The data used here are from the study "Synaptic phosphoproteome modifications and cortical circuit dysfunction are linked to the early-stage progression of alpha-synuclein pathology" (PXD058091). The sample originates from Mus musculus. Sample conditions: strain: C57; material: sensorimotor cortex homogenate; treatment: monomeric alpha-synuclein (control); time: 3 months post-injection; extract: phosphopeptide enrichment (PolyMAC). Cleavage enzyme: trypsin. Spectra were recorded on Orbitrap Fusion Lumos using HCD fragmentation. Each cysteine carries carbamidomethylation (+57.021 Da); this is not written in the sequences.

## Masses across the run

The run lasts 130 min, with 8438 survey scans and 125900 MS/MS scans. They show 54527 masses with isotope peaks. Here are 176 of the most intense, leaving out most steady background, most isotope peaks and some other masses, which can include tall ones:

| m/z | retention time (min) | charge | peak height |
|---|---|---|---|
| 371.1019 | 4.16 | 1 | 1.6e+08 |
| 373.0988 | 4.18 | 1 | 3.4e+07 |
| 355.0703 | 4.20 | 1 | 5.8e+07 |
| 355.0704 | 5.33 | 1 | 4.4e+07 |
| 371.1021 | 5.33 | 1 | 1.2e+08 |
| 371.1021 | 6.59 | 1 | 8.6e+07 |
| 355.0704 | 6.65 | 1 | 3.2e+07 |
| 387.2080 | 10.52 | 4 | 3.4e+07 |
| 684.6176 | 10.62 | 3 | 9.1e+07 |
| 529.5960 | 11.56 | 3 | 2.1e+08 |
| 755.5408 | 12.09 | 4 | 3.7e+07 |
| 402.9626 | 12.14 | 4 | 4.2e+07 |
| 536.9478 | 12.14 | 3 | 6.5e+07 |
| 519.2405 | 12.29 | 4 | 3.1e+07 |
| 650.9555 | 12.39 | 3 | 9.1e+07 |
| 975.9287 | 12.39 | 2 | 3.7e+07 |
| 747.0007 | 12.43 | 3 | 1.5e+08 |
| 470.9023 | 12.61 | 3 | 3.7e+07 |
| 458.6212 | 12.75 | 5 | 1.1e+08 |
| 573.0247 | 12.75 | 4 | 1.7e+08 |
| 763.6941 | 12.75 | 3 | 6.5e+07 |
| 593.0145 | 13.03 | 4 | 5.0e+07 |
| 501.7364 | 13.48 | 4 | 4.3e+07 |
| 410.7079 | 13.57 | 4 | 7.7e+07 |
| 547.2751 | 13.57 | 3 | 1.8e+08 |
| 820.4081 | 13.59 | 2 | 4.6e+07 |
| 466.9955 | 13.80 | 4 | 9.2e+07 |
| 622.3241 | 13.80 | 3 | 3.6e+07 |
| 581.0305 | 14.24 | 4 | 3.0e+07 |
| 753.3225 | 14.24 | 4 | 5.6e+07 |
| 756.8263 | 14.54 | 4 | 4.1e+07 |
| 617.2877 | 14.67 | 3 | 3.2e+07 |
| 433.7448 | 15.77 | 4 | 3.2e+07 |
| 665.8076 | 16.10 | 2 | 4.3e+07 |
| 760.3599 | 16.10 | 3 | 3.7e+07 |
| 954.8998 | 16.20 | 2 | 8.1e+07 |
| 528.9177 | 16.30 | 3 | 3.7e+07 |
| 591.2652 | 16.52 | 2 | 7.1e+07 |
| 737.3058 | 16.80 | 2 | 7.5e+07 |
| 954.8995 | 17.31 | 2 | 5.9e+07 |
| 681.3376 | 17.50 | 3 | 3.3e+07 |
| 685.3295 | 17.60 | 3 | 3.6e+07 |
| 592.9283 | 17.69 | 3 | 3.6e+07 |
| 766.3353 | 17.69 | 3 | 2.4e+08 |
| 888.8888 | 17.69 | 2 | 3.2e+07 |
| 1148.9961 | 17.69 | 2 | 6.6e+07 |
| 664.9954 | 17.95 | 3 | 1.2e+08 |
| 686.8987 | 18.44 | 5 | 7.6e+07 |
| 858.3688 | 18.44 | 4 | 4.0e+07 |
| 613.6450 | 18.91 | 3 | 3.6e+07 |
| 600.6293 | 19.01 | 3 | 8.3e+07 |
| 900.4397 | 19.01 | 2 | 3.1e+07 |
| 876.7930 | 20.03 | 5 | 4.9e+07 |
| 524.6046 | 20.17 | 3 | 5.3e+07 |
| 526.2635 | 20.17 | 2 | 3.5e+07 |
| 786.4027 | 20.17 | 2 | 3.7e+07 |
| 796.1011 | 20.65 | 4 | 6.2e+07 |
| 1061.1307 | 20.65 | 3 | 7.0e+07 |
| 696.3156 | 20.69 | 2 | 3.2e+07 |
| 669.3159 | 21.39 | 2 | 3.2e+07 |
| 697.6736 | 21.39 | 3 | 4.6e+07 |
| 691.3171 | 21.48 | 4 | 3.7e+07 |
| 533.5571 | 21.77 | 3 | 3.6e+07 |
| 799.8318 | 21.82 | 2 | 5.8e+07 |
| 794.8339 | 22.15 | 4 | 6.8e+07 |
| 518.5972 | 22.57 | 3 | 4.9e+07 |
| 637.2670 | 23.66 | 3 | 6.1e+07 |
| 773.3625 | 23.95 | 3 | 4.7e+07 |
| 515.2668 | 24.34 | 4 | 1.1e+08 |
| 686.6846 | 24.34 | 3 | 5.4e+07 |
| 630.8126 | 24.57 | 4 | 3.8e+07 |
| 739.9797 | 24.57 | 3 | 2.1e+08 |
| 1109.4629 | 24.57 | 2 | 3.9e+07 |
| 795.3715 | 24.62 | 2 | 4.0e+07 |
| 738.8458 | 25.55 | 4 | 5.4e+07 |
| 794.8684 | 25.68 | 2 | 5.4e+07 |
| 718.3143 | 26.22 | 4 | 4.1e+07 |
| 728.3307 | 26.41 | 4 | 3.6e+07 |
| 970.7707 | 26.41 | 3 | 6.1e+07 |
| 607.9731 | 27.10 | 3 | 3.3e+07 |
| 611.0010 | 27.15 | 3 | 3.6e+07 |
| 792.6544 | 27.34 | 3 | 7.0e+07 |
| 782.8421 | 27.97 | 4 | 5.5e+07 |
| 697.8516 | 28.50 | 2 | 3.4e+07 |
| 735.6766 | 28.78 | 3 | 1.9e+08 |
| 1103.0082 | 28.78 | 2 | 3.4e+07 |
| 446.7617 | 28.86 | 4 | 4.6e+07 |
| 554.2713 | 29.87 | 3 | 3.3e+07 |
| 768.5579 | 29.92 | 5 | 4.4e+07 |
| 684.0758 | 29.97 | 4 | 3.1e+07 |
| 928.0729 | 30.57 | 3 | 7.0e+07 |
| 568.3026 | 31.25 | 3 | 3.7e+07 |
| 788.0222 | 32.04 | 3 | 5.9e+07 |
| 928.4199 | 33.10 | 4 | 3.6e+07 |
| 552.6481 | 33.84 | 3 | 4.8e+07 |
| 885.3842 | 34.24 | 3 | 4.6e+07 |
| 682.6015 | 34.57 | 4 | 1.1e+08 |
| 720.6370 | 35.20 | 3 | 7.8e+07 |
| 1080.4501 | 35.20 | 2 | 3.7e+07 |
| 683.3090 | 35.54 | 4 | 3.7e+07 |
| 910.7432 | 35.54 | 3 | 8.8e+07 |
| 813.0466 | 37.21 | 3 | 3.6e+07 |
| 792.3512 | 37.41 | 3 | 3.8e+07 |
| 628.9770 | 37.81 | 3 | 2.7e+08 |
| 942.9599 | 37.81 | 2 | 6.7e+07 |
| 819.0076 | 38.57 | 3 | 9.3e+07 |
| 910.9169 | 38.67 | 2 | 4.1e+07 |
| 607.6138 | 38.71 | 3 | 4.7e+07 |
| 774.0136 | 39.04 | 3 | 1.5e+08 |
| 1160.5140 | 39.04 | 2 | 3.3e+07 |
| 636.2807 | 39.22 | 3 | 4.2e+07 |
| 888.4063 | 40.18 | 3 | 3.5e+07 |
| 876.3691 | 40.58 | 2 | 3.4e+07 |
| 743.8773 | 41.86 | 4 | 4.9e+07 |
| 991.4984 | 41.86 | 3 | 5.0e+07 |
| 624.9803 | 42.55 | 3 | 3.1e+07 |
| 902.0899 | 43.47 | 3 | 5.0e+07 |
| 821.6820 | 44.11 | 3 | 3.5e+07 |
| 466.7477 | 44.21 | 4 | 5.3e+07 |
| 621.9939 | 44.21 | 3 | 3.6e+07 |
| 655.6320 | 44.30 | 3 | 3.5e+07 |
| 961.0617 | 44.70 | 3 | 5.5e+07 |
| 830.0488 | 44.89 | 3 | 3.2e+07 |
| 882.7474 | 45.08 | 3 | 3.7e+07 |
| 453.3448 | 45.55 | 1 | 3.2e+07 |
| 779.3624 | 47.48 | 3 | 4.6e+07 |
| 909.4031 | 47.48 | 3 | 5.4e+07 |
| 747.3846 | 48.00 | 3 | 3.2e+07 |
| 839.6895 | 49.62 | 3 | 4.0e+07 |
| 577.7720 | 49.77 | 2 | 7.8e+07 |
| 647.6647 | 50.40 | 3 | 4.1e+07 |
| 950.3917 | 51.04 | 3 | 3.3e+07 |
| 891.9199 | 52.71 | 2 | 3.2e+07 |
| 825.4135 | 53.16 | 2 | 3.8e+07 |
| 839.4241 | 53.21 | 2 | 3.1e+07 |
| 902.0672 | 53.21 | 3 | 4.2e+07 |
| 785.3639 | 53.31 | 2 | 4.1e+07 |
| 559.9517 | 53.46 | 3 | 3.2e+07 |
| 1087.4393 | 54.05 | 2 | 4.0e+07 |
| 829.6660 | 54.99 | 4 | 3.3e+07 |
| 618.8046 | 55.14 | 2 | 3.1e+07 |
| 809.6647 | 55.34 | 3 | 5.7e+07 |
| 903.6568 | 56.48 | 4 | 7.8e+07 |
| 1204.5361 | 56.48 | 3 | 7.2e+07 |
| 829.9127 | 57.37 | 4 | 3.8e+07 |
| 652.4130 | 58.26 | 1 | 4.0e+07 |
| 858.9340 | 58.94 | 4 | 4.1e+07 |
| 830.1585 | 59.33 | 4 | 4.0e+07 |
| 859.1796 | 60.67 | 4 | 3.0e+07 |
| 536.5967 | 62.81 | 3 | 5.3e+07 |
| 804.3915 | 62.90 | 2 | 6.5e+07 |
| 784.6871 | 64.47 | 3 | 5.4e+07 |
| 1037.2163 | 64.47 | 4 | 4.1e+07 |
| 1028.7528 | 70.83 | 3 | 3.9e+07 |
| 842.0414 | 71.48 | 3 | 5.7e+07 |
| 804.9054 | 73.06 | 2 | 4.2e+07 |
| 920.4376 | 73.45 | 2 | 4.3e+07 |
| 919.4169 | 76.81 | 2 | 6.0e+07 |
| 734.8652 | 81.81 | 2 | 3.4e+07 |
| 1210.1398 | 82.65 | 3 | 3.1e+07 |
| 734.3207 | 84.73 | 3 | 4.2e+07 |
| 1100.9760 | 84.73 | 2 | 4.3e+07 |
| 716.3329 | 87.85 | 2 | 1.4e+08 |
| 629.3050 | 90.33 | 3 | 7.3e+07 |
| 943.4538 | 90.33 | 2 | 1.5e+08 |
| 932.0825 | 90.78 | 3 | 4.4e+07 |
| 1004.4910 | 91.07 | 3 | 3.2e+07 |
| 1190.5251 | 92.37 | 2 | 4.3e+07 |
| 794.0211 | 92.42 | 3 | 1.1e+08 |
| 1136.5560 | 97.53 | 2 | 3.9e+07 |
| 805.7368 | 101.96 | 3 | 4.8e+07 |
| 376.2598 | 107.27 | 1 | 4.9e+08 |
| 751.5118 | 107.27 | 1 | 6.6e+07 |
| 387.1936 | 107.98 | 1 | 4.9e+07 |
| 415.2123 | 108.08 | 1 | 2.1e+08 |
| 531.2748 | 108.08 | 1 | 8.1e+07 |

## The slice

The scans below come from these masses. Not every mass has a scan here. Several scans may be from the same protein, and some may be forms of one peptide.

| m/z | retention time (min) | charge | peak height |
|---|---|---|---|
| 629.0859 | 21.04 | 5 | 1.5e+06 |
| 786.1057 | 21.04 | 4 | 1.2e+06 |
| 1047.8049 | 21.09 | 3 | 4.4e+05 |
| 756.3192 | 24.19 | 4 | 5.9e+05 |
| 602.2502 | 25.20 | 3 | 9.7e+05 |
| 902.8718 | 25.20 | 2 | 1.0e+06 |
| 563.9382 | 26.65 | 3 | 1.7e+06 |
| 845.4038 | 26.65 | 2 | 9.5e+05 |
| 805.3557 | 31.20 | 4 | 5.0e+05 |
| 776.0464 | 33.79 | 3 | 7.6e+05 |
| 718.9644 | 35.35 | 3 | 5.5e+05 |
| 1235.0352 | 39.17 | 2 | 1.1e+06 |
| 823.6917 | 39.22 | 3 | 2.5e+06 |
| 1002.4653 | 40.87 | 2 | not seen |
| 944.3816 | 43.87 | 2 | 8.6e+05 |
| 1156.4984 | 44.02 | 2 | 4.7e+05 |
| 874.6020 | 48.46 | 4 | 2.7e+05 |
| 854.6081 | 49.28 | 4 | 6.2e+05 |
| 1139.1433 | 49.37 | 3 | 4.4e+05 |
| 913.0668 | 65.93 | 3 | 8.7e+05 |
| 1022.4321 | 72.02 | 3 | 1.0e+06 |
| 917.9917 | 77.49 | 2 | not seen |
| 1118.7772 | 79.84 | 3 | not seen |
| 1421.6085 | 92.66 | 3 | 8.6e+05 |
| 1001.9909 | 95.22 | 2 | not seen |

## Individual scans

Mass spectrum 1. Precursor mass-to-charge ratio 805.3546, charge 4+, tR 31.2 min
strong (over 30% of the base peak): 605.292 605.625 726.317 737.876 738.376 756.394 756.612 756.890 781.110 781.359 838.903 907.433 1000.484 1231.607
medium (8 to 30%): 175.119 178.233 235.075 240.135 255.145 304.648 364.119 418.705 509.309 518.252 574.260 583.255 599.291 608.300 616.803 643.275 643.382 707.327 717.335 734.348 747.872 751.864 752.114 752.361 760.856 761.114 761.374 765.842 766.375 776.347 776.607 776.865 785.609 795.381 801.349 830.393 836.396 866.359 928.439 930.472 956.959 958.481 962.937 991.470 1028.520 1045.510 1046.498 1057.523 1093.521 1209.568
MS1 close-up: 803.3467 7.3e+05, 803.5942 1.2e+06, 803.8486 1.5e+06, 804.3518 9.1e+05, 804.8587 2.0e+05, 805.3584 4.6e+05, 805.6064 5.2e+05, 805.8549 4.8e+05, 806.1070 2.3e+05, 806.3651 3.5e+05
Peptide candidates:
* GSESGRS(+79.97)T(+79.97)PSLSVHSDSRPPSSTYQQAPR (0.40)
* GSESGRST(+79.97)PS(+79.97)LSVHSDSRPPSSTYQQAPR (0.10)
* GS(+79.97)ESGRST(+79.97)PSLSVHSDSRPPSSTYQQAPR (0.10)
* GSES(+79.97)GRST(+79.97)PSLSVHSDSRPPSSTYQQAPR (0.10)
Peak identities for the first candidate:
907.433: y16++
838.903: y15++
738.376: y13++ iso1
737.876: y13++
605.625: y16+++ iso1
605.292: y16+++
1000.484: y18++
1231.607: y11
795.381: y14++
766.375: y21+++
956.959: y17++
255.145: y2-NH3
175.119: y1
574.260: b6
643.275: b7-H3PO4
991.470: y18-H2O++
830.393: y15-NH3++

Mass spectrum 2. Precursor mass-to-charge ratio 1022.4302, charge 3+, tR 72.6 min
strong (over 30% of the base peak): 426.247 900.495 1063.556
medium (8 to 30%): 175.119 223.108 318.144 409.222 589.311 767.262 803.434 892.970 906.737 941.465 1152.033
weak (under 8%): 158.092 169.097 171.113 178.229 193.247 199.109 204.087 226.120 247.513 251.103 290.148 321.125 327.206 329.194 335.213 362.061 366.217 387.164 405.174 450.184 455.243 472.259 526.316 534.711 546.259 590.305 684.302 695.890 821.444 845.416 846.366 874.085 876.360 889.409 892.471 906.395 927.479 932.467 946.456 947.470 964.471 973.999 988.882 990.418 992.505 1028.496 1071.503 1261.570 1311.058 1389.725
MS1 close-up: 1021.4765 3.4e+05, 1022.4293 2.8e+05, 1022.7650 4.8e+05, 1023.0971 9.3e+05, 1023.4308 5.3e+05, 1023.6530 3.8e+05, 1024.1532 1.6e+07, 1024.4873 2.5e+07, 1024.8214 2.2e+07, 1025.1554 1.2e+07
Peptide candidates:
* YSPGYCSSDS(+79.97)PLDS(+79.97)PTKYPTLYPPGR (0.50)
* YSPGYCS(+79.97)SDSPLDS(+79.97)PTKYPTLYPPGR (0.10)
* YSPGYCSS(+79.97)DSPLDS(+79.97)PTKYPTLYPPGR (0.10)
Peak identities for the first candidate:
900.495: y8
426.247: y4
1063.556: y9
589.311: y5
803.434: y7
223.108: a2
941.465: y16++
409.222: y4-NH3
892.970: y16-H3PO4++ iso1
318.144: internal-PGY
175.119: y1
199.109: internal-PT
892.471: y16-H3PO4++
932.467: y16-H2O++
251.103: b2
387.164: b4-H2O
405.174: b4
329.194: y3
158.092: y1-NH3
171.113: internal-PT-CO

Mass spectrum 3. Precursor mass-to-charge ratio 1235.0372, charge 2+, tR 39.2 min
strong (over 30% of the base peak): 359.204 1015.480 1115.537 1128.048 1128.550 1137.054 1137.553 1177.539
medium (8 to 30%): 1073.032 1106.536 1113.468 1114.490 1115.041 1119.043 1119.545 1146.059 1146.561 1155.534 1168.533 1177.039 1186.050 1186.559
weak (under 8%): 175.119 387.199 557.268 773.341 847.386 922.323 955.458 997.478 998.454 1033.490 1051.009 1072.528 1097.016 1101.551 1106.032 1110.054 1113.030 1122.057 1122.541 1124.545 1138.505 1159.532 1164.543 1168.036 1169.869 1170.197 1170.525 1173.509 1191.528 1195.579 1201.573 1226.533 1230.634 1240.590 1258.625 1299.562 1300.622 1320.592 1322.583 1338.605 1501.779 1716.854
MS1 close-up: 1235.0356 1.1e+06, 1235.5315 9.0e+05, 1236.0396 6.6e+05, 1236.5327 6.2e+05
Peptide candidates:
* ETRTS(+79.97)SESIVSVPASSTSGS(+79.97)PSR (0.25)
* ETRT(+79.97)SSESIVSVPASSTSGS(+79.97)PSR (0.10)
* ETRTSSES(+79.97)IVSVPASSTSGS(+79.97)PSR (0.10)
* ETRTSS(+79.97)ESIVSVPASSTSGS(+79.97)PSR (0.10)
Peak identities for the first candidate:
359.204: y3
1015.480: y11-H3PO4
1186.559: prec-H3PO4++ iso1
1113.468: y11
1186.050: prec-H3PO4++
1258.625: b12-H3PO4
1201.573: y13-H3PO4
175.119: y1
557.268: b5-H3PO4
1072.528: b10-H3PO4
1338.605: b12-H2O
1170.525: b10
387.199: b3
847.386: y9-H3PO4
1716.854: y18-H3PO4
773.341: b7-H3PO4
1226.533: prec-NH3++
1299.562: y13

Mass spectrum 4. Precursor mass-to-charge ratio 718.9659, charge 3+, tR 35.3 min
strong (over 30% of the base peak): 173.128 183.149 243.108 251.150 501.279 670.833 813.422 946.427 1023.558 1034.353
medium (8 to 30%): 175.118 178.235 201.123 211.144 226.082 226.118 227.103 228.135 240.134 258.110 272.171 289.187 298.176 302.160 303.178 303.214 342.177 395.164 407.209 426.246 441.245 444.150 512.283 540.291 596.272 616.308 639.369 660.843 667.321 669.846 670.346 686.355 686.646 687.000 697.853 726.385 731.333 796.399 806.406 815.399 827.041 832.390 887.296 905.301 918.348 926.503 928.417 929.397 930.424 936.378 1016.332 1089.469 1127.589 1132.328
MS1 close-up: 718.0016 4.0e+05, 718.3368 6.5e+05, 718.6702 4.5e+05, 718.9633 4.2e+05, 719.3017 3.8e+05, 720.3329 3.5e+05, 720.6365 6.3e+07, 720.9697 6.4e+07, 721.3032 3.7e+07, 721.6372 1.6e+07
Peptide candidates:
* HLS(+79.97)S(+79.97)TSDDEPLSSVNHAAK (0.25)
* HLS(+79.97)STS(+79.97)DDEPLSSVNHAAK (0.20)
* HLS(+79.97)ST(+79.97)SDDEPLSSVNHAAK (0.15)
* HLSS(+79.97)TS(+79.97)DDEPLSSVNHAAK (0.15)
Peak identities for the first candidate:
813.422: y8
1023.558: y10
1034.353: b9-H3PO4
251.150: b2
1132.328: b9
726.385: y7
512.283: y10++
926.503: y9
796.399: y8-NH3
201.123: y2-NH3
426.246: y4
540.291: y5
905.301: b8-H3PO4
298.176: internal-PLS
407.209: y8++
289.187: y3

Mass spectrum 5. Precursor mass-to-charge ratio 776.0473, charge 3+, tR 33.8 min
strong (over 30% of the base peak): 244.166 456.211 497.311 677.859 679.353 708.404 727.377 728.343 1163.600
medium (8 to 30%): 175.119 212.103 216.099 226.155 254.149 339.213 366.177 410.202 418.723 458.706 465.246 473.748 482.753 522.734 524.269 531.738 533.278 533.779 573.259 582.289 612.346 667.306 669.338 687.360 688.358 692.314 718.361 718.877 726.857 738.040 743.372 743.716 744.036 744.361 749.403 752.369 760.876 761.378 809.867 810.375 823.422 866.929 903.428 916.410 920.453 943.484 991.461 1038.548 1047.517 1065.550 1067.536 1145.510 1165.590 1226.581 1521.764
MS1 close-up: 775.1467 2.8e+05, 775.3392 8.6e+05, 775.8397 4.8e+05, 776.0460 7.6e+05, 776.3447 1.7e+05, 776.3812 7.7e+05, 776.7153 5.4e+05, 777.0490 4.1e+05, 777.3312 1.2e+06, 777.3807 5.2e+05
Peptide candidates:
* RLS(+79.97)SVSHSQTPGSVDPNPGVPK (0.55)
* RLSS(+79.97)VSHSQTPGSVDPNPGVPK (0.25)
* RLSSVS(+79.97)HSQTPGSVDPNPGVPK (0.10)
Peak identities for the first candidate:
244.166: y2
708.404: y7
1163.600: y12
456.211: internal-PGSVD
497.311: y5
226.155: y2-H2O
761.378: b15-H3PO4++ iso1
1145.510: b10-H2O
1065.550: b10-H3PO4
366.177: internal-PNPG
810.375: b15++ iso1
465.246: internal-PNPGV
688.358: y14-NH3++
573.259: b10-H2O++
760.876: b15-H3PO4++
522.734: b9-H2O++
418.723: b8-H3PO4++
809.867: b15++
612.346: b6-H3PO4
339.213: b3-H3PO4
916.410: b8-H2O
743.372: prec-H3PO4+++
533.779: y11++
823.422: y8
531.738: b9++
749.403: b7-H3PO4
692.314: b6-H2O
533.278: b10-H3PO4++
482.753: b9-H3PO4++
254.149: internal-PGV
458.706: b8-H2O++

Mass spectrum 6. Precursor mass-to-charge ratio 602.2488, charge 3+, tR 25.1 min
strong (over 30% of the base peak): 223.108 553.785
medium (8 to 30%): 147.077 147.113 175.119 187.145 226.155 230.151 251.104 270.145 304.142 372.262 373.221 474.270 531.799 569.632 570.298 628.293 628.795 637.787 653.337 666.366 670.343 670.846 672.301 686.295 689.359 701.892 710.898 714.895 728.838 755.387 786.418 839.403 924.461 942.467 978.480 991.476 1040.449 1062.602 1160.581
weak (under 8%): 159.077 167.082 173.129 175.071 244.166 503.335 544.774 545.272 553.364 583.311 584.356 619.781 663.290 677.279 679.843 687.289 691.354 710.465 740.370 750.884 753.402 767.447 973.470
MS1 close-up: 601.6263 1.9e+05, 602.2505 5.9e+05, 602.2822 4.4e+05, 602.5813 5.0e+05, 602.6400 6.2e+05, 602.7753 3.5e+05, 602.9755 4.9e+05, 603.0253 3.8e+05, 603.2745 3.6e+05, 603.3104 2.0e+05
Peptide candidates:
* SYIS(+79.97)PHSS(+79.97)PSQTPTR (0.85)
* SYIS(+79.97)PHS(+79.97)SPSQTPTR (0.15)
Peak identities for the first candidate:
223.108: a2
728.838: y13-H3PO4++
786.418: y7
175.119: y1
373.221: y3
251.104: b2
637.787: y11++
474.270: y4
672.301: y12-H3PO4++
942.467: y9-H3PO4
1040.449: y9
689.359: y6

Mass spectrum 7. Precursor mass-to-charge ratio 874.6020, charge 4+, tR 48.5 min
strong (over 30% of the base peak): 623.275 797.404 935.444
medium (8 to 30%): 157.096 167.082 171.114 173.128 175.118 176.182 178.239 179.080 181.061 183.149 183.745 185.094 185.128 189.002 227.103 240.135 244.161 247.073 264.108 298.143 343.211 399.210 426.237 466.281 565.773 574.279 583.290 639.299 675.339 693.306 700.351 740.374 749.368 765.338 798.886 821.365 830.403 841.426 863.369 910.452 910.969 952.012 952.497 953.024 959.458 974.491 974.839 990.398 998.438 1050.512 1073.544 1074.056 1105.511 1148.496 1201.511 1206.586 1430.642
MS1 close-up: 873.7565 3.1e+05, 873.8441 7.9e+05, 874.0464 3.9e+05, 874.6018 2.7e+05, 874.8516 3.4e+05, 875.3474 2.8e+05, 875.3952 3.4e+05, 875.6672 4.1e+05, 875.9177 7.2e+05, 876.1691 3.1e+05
Peptide candidates:
* MDNEDKQETQS(+79.97)PTMSPLAS(+79.97)PPSS(+79.97)PPHYQR (0.30)
* MDNEDKQETQSPTMS(+79.97)PLAS(+79.97)PPSS(+79.97)PPHYQR (0.25)
* MDNEDKQETQS(+79.97)PTMS(+79.97)PLASPPSS(+79.97)PPHYQR (0.05)
* MDNEDKQETQS(+79.97)PTMSPLAS(+79.97)PPS(+79.97)SPPHYQR (0.05)
Peak identities for the first candidate:
797.404: y6
623.275: y10++
175.118: y1
574.279: y10-H3PO4++
990.398: b8
1148.496: y9
399.210: y6++
1050.512: y9-H3PO4
693.306: y12-H3PO4++
247.073: b2
700.351: y5

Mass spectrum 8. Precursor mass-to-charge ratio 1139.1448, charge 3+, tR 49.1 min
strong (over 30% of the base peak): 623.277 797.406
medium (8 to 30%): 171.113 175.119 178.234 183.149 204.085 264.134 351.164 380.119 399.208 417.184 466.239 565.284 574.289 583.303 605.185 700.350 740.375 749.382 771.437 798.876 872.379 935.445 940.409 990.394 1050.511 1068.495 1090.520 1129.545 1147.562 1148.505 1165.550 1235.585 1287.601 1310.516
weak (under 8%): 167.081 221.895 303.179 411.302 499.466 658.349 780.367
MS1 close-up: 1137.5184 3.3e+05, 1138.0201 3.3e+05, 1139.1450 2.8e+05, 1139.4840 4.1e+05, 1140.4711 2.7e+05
Peptide candidates:
* MDNEDKQETQSPTMSPLAS(+79.97)PPSS(+79.97)PPHYQR (0.35)
* MDNEDKQETQSPTMS(+79.97)PLASPPSS(+79.97)PPHYQR (0.20)
* MDNEDKQETQS(+79.97)PTMSPLASPPSS(+79.97)PPHYQR (0.20)
Peak identities for the first candidate:
797.406: y6
623.277: y10++
1147.562: y10-H3PO4
574.289: y10-H3PO4++
175.119: y1
466.239: y3
1050.511: y9-H3PO4
1148.505: y9
605.185: b5
990.394: b8
399.208: y6++
417.184: internal-SPTM
700.350: y5
303.179: y2
780.367: y6-NH3

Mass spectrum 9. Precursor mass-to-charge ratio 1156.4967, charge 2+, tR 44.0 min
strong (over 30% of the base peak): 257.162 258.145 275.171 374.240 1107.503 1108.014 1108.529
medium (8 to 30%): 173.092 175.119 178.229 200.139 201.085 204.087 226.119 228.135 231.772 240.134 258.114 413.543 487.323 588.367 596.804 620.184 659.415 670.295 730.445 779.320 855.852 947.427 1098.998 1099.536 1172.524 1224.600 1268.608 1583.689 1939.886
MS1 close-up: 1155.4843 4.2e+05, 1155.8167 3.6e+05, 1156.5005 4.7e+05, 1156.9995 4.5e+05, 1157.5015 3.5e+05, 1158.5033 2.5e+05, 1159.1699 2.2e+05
Peptide candidates:
* TGSTS(+79.97)SKEDDYESDAATIVQK (0.25)
* TGS(+79.97)TSSKEDDYESDAATIVQK (0.20)
* TGSTSS(+79.97)KEDDYESDAATIVQK (0.15)
* TGST(+79.97)SSKEDDYESDAATIVQK (0.15)
Peak identities for the first candidate:
1108.014: prec-H3PO4++ iso1
374.240: y3
258.145: y2-NH3
275.171: y2
1107.503: prec-H3PO4++
257.162: y2-H2O
487.323: y4
659.415: y6
1224.600: y11
1583.689: y14
730.445: y7
588.367: y5

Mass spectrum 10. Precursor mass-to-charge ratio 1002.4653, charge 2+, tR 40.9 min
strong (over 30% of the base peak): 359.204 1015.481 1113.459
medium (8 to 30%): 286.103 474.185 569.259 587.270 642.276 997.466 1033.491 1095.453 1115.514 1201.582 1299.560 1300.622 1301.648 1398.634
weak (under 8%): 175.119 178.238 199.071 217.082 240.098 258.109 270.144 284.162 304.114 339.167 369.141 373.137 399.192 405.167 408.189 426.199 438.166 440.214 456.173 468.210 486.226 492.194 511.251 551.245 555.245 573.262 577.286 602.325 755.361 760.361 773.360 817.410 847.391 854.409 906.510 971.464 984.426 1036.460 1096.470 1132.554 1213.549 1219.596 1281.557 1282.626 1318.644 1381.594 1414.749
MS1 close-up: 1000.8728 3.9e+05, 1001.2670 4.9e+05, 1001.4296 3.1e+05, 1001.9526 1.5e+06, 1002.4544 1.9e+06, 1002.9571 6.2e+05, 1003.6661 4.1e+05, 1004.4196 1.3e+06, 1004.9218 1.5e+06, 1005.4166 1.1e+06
Peptide candidates:
* TSSESIVSVPASSTSGS(+79.97)PSR at M+1 (0.50)
* TSSESIVSVPASS(+79.97)TSGSPSR at M+1 (0.15)
* TSSESIVSVPASSTS(+79.97)GSPSR at M+1 (0.10)
* TSSESIVSVPASST(+79.97)SGSPSR at M+1 (0.05)
Peak identities for the first candidate:
1015.481: y11-H3PO4
1113.459: y11
359.204: y3
1201.582: y13-H3PO4
1299.560: y13
286.103: internal-SSE-H2O
474.185: b5-H2O
1095.453: y11-H2O
1398.634: y14
587.270: b6-H2O
304.114: internal-SSE
492.194: b5
199.071: internal-SE-H2O
175.119: y1
217.082: internal-SE
847.391: y9-H3PO4
760.361: y8-H3PO4
284.162: internal-SVP
258.109: b3-H2O
1381.594: y14-NH3
1281.557: y13-H2O

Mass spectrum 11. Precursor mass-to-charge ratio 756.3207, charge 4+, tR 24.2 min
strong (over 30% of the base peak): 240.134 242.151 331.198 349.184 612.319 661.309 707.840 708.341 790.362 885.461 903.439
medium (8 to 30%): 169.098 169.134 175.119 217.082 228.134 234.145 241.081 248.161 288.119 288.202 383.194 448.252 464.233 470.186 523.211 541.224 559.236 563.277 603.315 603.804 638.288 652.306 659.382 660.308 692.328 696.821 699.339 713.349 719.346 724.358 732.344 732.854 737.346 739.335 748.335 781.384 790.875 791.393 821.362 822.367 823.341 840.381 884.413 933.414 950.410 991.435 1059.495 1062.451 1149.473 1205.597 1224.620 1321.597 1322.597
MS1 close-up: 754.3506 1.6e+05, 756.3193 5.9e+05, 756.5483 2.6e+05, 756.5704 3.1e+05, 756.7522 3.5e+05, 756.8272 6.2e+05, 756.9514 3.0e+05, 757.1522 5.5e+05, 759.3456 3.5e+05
Peptide candidates:
* IQQQAGTVPHSQEEDS(+79.97)QEEEEDVSSR (0.35)
* IQQQAGTVPHS(+79.97)QEEDSQEEEEDVSSR (0.30)
* IQQQAGT(+79.97)VPHSQEEDSQEEEEDVSSR (0.25)
Peak identities for the first candidate:
242.151: b2
349.184: y3
950.410: y8
692.328: y6
563.277: y5
821.362: y7
175.119: y1
448.252: y4

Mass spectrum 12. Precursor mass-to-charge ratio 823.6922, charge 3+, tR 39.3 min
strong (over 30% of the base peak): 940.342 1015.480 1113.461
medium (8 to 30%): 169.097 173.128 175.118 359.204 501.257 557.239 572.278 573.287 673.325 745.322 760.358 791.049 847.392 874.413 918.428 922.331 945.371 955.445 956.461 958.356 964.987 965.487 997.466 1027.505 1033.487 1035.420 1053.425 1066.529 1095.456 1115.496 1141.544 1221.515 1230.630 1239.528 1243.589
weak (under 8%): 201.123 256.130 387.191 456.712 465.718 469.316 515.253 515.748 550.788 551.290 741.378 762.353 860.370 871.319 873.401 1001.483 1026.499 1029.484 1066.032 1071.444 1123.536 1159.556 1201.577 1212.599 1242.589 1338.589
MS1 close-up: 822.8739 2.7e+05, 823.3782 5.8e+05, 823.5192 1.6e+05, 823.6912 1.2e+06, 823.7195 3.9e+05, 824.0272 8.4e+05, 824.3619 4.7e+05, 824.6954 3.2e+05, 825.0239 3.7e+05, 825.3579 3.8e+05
Peptide candidates:
* ETRTS(+79.97)SESIVSVPASSTSGS(+79.97)PSR (0.25)
* ETRTSS(+79.97)ESIVSVPASSTSGS(+79.97)PSR (0.15)
* ET(+79.97)RTSSESIVSVPASSTSGS(+79.97)PSR (0.15)
* ETRT(+79.97)SSESIVSVPASSTSGS(+79.97)PSR (0.15)
Peak identities for the first candidate:
1015.480: y11-H3PO4
1113.461: y11
940.342: b8-H2O
359.204: y3
1239.528: b11-H2O
1053.425: b9-H2O
847.392: y9-H3PO4
169.097: internal-PA
173.128: internal-SI-CO
958.356: b8
945.371: y9
918.428: y10-H3PO4
673.325: y7-H3PO4
557.239: y11++
760.358: y8-H3PO4
1095.456: y11-H2O
572.278: y6-H3PO4
175.118: y1
871.319: b7
1071.444: b9
256.130: internal-PAS
1201.577: y13-H3PO4
387.191: b3
201.123: internal-SI
1338.589: b12-H2O
860.370: b8-H3PO4
1159.556: b11-H3PO4

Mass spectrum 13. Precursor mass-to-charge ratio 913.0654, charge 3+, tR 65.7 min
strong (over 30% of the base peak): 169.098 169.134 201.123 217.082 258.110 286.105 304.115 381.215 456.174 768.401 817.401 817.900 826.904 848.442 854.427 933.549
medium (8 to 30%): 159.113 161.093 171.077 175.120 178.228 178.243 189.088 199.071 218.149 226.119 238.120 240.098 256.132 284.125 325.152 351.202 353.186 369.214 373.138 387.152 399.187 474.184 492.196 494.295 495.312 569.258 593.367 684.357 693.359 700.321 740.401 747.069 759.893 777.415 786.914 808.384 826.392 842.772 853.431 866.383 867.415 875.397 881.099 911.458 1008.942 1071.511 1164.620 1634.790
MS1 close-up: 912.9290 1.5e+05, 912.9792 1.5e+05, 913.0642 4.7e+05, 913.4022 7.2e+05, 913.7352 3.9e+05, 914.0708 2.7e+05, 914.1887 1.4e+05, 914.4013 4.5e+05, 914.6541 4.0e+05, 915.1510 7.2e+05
Peptide candidates:
* TSSESIVSVPAS(+79.97)S(+79.97)TSGS(+79.97)PSRVIYAK (0.20)
* TSSESIVSVPAS(+79.97)S(+79.97)T(+79.97)SGSPSRVIYAK (0.10)
* TSSESIVS(+79.97)VPAS(+79.97)S(+79.97)TSGSPSRVIYAK (0.10)
* TSSESIVS(+79.97)VPASS(+79.97)TSGS(+79.97)PSRVIYAK (0.10)
Peak identities for the first candidate:
381.215: y3
933.549: y8
286.105: internal-SSE-H2O
304.115: internal-SSE
201.123: y2-NH3
258.110: b3-H2O
218.149: y2
387.152: b4-H2O
189.088: b2
474.184: b5-H2O
593.367: y5
875.397: y16-H3PO4++
161.093: a2
171.077: b2-H2O
492.196: b5
494.295: y4

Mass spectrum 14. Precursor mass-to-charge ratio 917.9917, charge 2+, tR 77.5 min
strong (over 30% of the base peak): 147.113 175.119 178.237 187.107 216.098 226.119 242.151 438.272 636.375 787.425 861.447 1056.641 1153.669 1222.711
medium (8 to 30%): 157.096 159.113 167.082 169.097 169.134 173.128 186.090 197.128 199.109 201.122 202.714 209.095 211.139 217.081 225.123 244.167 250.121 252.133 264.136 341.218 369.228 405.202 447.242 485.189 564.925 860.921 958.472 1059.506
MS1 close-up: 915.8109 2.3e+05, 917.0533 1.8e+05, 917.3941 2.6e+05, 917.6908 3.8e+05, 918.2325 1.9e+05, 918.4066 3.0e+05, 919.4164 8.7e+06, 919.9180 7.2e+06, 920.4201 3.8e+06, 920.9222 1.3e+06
Peptide candidates:
* SVSQLPS(+79.97)PPLLPTPPPK (0.95)
Peak identities:
438.272: y4
1056.641: y10
1222.711: y12-H3PO4
187.107: b2
636.375: y6
147.113: y1
169.097: b2-H2O
159.113: a2
244.167: y2
341.218: y3

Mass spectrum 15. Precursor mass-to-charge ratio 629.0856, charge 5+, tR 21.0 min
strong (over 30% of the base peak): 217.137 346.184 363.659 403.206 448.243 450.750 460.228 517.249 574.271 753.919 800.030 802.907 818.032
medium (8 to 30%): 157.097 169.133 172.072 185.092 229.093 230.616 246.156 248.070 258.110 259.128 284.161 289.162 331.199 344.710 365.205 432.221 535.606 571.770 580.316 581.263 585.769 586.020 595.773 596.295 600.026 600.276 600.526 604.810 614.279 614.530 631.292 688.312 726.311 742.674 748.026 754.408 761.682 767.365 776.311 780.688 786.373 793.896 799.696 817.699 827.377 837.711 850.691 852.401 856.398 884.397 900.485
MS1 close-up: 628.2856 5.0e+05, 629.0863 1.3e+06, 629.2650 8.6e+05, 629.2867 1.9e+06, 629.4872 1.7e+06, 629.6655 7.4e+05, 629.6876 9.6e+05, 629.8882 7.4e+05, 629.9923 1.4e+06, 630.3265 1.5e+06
Peptide candidates:
* RAHT(+79.97)PTPGIYMGRPTHSGGGGGGGGGGGGGGGGGGR (0.85)
Peak identities:
460.228: y6
517.249: y7
448.243: b4-H3PO4
403.206: y5
574.271: y8
800.030: y30+++
363.659: b6-H2O++
346.184: y4
631.292: y9
780.688: b24+++
761.682: b23+++
799.696: b25+++
726.311: b6-H2O
688.312: y10
172.072: internal-GGG
229.093: internal-GGGG
289.162: y3
259.128: y7++
230.616: y6++
365.205: b3
837.711: b27+++
742.674: b22+++

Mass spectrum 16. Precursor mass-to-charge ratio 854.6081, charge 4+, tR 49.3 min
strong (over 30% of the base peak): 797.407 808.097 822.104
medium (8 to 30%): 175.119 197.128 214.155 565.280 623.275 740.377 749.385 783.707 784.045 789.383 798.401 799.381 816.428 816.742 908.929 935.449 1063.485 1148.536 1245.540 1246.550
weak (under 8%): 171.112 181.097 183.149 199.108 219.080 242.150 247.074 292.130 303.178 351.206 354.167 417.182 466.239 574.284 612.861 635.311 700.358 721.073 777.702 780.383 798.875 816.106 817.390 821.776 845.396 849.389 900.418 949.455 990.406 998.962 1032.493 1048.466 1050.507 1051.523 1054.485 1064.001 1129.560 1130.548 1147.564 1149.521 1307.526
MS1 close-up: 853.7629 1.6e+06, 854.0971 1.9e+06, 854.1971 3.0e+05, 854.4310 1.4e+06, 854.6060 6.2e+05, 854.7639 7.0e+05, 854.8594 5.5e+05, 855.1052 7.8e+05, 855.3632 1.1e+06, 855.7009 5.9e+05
Peptide candidates:
* MDNEDKQETQSPTMSPLAS(+79.97)PPSS(+79.97)PPHYQR (0.30)
* MDNEDKQETQS(+79.97)PTMSPLASPPSS(+79.97)PPHYQR (0.20)
* MDNEDKQETQSPTMS(+79.97)PLASPPSS(+79.97)PPHYQR (0.15)
* MDNEDKQETQSPTMSPLAS(+79.97)PPS(+79.97)SPPHYQR (0.05)
Peak identities for the first candidate:
797.407: y6
623.275: y10++
175.119: y1
1246.550: y10 iso1
1245.540: y10
1147.564: y10-H3PO4
303.178: y2
1050.507: y9-H3PO4
780.383: y6-NH3
574.284: y10-H3PO4++
247.074: b2
700.358: y5
219.080: a2
466.239: y3

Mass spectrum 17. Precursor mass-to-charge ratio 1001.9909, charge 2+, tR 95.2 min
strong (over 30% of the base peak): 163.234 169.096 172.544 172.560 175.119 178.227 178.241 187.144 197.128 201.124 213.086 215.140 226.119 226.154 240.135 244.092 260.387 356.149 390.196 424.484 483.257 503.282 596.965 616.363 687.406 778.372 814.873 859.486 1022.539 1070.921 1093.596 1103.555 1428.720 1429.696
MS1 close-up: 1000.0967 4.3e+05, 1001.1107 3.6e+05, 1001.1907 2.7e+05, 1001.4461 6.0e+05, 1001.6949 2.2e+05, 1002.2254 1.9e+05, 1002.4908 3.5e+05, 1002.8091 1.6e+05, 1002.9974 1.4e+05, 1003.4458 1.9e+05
Peptide candidates:
* TIS(+79.97)AQDTLAYATALLNEK (0.60)
* T(+79.97)ISAQDTLAYATALLNEK (0.25)
* TISAQDT(+79.97)LAYATALLNEK (0.15)
Peak identities for the first candidate:
187.144: a2
390.196: y3
616.363: y5
859.486: y8
503.282: y4
1093.596: y10
483.257: b5-H3PO4
1022.539: y9
215.140: b2
687.406: y6
197.128: b2-H2O

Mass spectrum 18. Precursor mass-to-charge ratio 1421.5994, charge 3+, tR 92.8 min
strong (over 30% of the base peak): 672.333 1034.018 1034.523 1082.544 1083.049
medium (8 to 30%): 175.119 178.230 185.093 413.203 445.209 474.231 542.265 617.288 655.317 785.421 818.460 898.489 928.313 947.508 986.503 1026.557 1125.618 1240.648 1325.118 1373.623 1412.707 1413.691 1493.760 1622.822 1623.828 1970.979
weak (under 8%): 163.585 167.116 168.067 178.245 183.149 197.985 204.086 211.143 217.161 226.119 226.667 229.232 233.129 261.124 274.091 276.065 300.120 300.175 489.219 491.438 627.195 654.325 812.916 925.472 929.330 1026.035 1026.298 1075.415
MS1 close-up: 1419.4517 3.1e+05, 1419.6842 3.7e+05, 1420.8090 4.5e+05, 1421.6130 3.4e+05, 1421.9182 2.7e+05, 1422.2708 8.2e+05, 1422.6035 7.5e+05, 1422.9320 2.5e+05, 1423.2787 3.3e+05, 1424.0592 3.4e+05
Peptide candidates:
* DCFPY(+79.97)NNYPDSDDDTEAPPPYSPIGDDVQLLPTPSDR (0.40)
* DCFPYNNY(+79.97)PDSDDDTEAPPPYSPIGDDVQLLPTPSDR (0.20)
* DCFPYNNYPDS(+79.97)DDDTEAPPPYSPIGDDVQLLPTPSDR (0.20)
* DCFPYNNYPDSDDDT(+79.97)EAPPPYSPIGDDVQLLPTPSDR (0.10)
Peak identities for the first candidate:
672.333: y6
1083.049: y20++ iso1
1034.523: y19++ iso1
1082.544: y20++
1034.018: y19++
785.421: y7
175.119: y1
474.231: y4
1623.828: y15 iso1
1622.822: y15
1412.707: y13
1125.618: y10
1240.648: y11
898.489: y8
1026.557: y9
185.093: internal-SP
655.317: y6-NH3
445.209: internal-PPYS
183.149: internal-PI-CO
300.120: internal-PDS
654.325: y6-H2O
211.143: internal-PI
233.129: internal-YP-CO
276.065: b2
261.124: internal-YP

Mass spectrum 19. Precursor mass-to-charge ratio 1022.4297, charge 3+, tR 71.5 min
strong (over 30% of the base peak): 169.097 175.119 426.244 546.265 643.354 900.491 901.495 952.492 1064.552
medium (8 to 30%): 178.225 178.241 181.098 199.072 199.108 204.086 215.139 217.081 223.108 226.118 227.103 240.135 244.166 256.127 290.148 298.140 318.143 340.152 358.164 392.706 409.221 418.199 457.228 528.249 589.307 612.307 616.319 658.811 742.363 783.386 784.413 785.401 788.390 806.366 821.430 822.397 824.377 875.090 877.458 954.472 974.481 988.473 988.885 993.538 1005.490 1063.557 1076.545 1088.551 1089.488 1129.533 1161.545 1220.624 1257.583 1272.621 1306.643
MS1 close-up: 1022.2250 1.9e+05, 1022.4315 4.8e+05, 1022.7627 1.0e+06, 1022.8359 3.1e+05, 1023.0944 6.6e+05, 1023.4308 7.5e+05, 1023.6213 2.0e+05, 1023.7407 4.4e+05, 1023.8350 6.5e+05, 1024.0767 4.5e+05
Peptide candidates:
* YS(+79.97)PGYCSSDSPLDS(+79.97)PTKYPTLYPPGR (0.20)
* YS(+79.97)PGYCSSDS(+79.97)PLDSPTKYPTLYPPGR (0.10)
* YSPGYCSSDS(+79.97)PLDS(+79.97)PTKYPTLYPPGR (0.05)
Peak identities for the first candidate:
901.495: y8 iso1
900.491: y8
426.244: y4
175.119: y1
1063.557: y9
589.307: y5
409.221: y4-NH3
318.143: internal-PGY

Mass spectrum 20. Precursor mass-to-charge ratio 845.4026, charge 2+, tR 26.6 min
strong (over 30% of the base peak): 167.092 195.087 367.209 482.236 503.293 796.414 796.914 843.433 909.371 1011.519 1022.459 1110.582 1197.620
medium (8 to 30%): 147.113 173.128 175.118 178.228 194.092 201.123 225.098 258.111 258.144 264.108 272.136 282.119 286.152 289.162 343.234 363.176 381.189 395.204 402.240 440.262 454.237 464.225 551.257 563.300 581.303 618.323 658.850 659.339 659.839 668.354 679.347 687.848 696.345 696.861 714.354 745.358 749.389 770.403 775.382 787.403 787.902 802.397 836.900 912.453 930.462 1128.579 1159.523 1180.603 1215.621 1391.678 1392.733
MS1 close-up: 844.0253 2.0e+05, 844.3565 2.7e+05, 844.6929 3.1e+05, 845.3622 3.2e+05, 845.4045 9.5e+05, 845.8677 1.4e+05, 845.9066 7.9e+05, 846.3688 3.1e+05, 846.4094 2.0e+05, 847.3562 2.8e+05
Peptide candidates:
* TVGHSVVS(+79.97)PQDTVQR (0.99)
Peak identities:
843.433: y7
1011.519: y9-H3PO4
1197.620: y11-H3PO4
503.293: y4
796.414: prec-H3PO4++
1110.582: y10-H3PO4
367.209: a4
195.087: internal-GH
167.092: internal-GH-CO
482.236: b5
912.453: y8-H3PO4
395.204: b4
175.118: y1
225.098: internal-HS
581.303: b6
264.108: internal-GHS-H2O
282.119: internal-GHS
173.128: a2
618.323: y5
464.225: b5-H2O
749.389: b8-H3PO4
563.300: b6-H2O
696.345: y13-H3PO4++
402.240: y3
286.152: y2-NH3
381.189: internal-VGHS
201.123: b2
258.144: b3
454.237: a5

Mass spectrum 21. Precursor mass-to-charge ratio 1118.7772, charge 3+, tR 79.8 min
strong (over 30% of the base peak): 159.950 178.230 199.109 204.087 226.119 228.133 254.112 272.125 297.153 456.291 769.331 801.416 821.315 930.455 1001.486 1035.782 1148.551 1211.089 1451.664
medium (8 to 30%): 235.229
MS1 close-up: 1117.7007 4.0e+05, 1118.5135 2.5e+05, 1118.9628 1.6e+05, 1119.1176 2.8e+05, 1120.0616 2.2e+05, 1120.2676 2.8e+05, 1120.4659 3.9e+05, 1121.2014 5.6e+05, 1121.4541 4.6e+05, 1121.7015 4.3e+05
Peptide candidates: unassigned

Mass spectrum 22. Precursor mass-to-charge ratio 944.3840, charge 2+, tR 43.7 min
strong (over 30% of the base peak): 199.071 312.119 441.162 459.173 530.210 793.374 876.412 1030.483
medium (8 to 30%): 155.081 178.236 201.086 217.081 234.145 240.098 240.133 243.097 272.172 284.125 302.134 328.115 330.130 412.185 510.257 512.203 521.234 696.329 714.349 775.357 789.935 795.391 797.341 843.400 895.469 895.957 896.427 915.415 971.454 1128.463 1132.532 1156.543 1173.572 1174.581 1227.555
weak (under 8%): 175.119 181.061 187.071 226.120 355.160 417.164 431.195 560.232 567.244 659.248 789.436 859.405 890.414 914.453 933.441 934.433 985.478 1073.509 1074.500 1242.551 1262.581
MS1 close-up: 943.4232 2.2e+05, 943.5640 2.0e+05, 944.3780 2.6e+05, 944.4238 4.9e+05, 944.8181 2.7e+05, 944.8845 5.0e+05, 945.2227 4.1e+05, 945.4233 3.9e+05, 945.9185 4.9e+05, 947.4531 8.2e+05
Peptide candidates:
* (+42.01)-AESEAETPGT(+79.97)PGEFESK (0.99)
Peak identities:
793.374: y7
312.119: b3-H2O
441.162: b4-H2O
459.173: b4
199.071: internal-ES-H2O
876.412: y8-H3PO4
530.210: b5
1030.483: y10-H3PO4
243.097: b2
330.130: b3
1128.463: y10
284.125: internal-PGE
510.257: y4
217.081: internal-ES
234.145: y2
775.357: y7-H2O
201.086: internal-EA
155.081: internal-PG
302.134: a3
512.203: b5-H2O
187.071: internal-GE
560.232: internal-PGEFE
659.248: b6
431.195: internal-PGEF
933.441: y9-H3PO4
417.164: internal-ESEA

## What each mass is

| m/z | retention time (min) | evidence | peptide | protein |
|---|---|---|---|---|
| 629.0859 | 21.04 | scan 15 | RAHT(+79.97)PTPGIYMGRPTHSGGGGGGGGGGGGGGGGGGR | Tra2a |
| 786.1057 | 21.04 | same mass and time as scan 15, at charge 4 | RAHT(+79.97)PTPGIYMGRPTHSGGGGGGGGGGGGGGGGGGR | Tra2a |
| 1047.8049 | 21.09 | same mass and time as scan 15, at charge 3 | RAHT(+79.97)PTPGIYMGRPTHSGGGGGGGGGGGGGGGGGGR | Tra2a |
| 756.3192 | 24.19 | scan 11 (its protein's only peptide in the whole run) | IQQQAGTVPHSQEEDS(+79.97)QEEEEDVSSR (site uncertain) | Tmem51 (rests on one peptide) |
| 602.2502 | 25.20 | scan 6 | SYIS(+79.97)PHSS(+79.97)PSQTPTR (site uncertain) | a variant or close relative of Atg2b |
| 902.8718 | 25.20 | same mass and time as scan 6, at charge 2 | SYIS(+79.97)PHSS(+79.97)PSQTPTR (site uncertain) | a variant or close relative of Atg2b |
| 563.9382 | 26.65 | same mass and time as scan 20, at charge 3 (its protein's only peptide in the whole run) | TVGHSVVS(+79.97)PQDTVQR | Pmm1 (rests on one peptide) |
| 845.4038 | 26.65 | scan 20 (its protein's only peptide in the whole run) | TVGHSVVS(+79.97)PQDTVQR | Pmm1 (rests on one peptide) |
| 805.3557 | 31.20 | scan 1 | GSESGRS(+79.97)T(+79.97)PSLSVHSDSRPPSSTYQQAPR (only a guess) | Ablim2, if the peptide is right |
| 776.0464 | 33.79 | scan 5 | RLS(+79.97)SVSHSQTPGSVDPNPGVPK (site uncertain) | Gpr165 |
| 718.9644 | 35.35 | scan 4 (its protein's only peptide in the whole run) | HLS(+79.97)S(+79.97)TSDDEPLSSVNHAAK (only a guess) | Cmtr1, if the peptide is right (rests on one peptide) |
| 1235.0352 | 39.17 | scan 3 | ETRTS(+79.97)SESIVSVPASSTSGS(+79.97)PSR (only a guess) | Ablim2, if the peptide is right |
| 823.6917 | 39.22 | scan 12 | ETRTS(+79.97)SESIVSVPASSTSGS(+79.97)PSR (only a guess) | Ablim2, if the peptide is right |
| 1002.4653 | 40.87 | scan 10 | TSSESIVSVPASSTSGS(+79.97)PSR at M+1 (site uncertain) | Ablim2 |
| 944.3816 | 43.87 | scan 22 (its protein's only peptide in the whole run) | (+42.01)-AESEAETPGT(+79.97)PGEFESK | Sult4a1 (rests on one peptide) |
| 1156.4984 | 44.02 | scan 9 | TGSTS(+79.97)SKEDDYESDAATIVQK (only a guess) | Ubr4, if the peptide is right |
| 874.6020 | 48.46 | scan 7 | MDNEDKQETQS(+79.97)PTMSPLAS(+79.97)PPSS(+79.97)PPHYQR (only a guess) | Reps2, if the peptide is right |
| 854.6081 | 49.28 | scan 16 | MDNEDKQETQSPTMSPLAS(+79.97)PPSS(+79.97)PPHYQR (only a guess) | Reps2, if the peptide is right |
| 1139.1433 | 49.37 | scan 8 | MDNEDKQETQSPTMSPLAS(+79.97)PPSS(+79.97)PPHYQR (only a guess) | Reps2, if the peptide is right |
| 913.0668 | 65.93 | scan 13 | TSSESIVSVPAS(+79.97)S(+79.97)TSGS(+79.97)PSRVIYAK (only a guess) | Ablim2, if the peptide is right |
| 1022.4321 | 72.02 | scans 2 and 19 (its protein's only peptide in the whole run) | YSPGYCSSDS(+79.97)PLDS(+79.97)PTKYPTLYPPGR (uncertain) | Daglb, if the peptide is right (rests on one peptide) |
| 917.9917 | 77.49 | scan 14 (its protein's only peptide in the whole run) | SVSQLPS(+79.97)PPLLPTPPPK | Phactr3 (rests on one peptide) |
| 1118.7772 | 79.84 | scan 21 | no label | - |
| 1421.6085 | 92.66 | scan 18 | DCFPY(+79.97)NNYPDSDDDTEAPPPYSPIGDDVQLLPTPSDR (site uncertain) | Arhgap5 |
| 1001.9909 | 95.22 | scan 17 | TIS(+79.97)AQDTLAYATALLNEK (site uncertain) | Usp24 |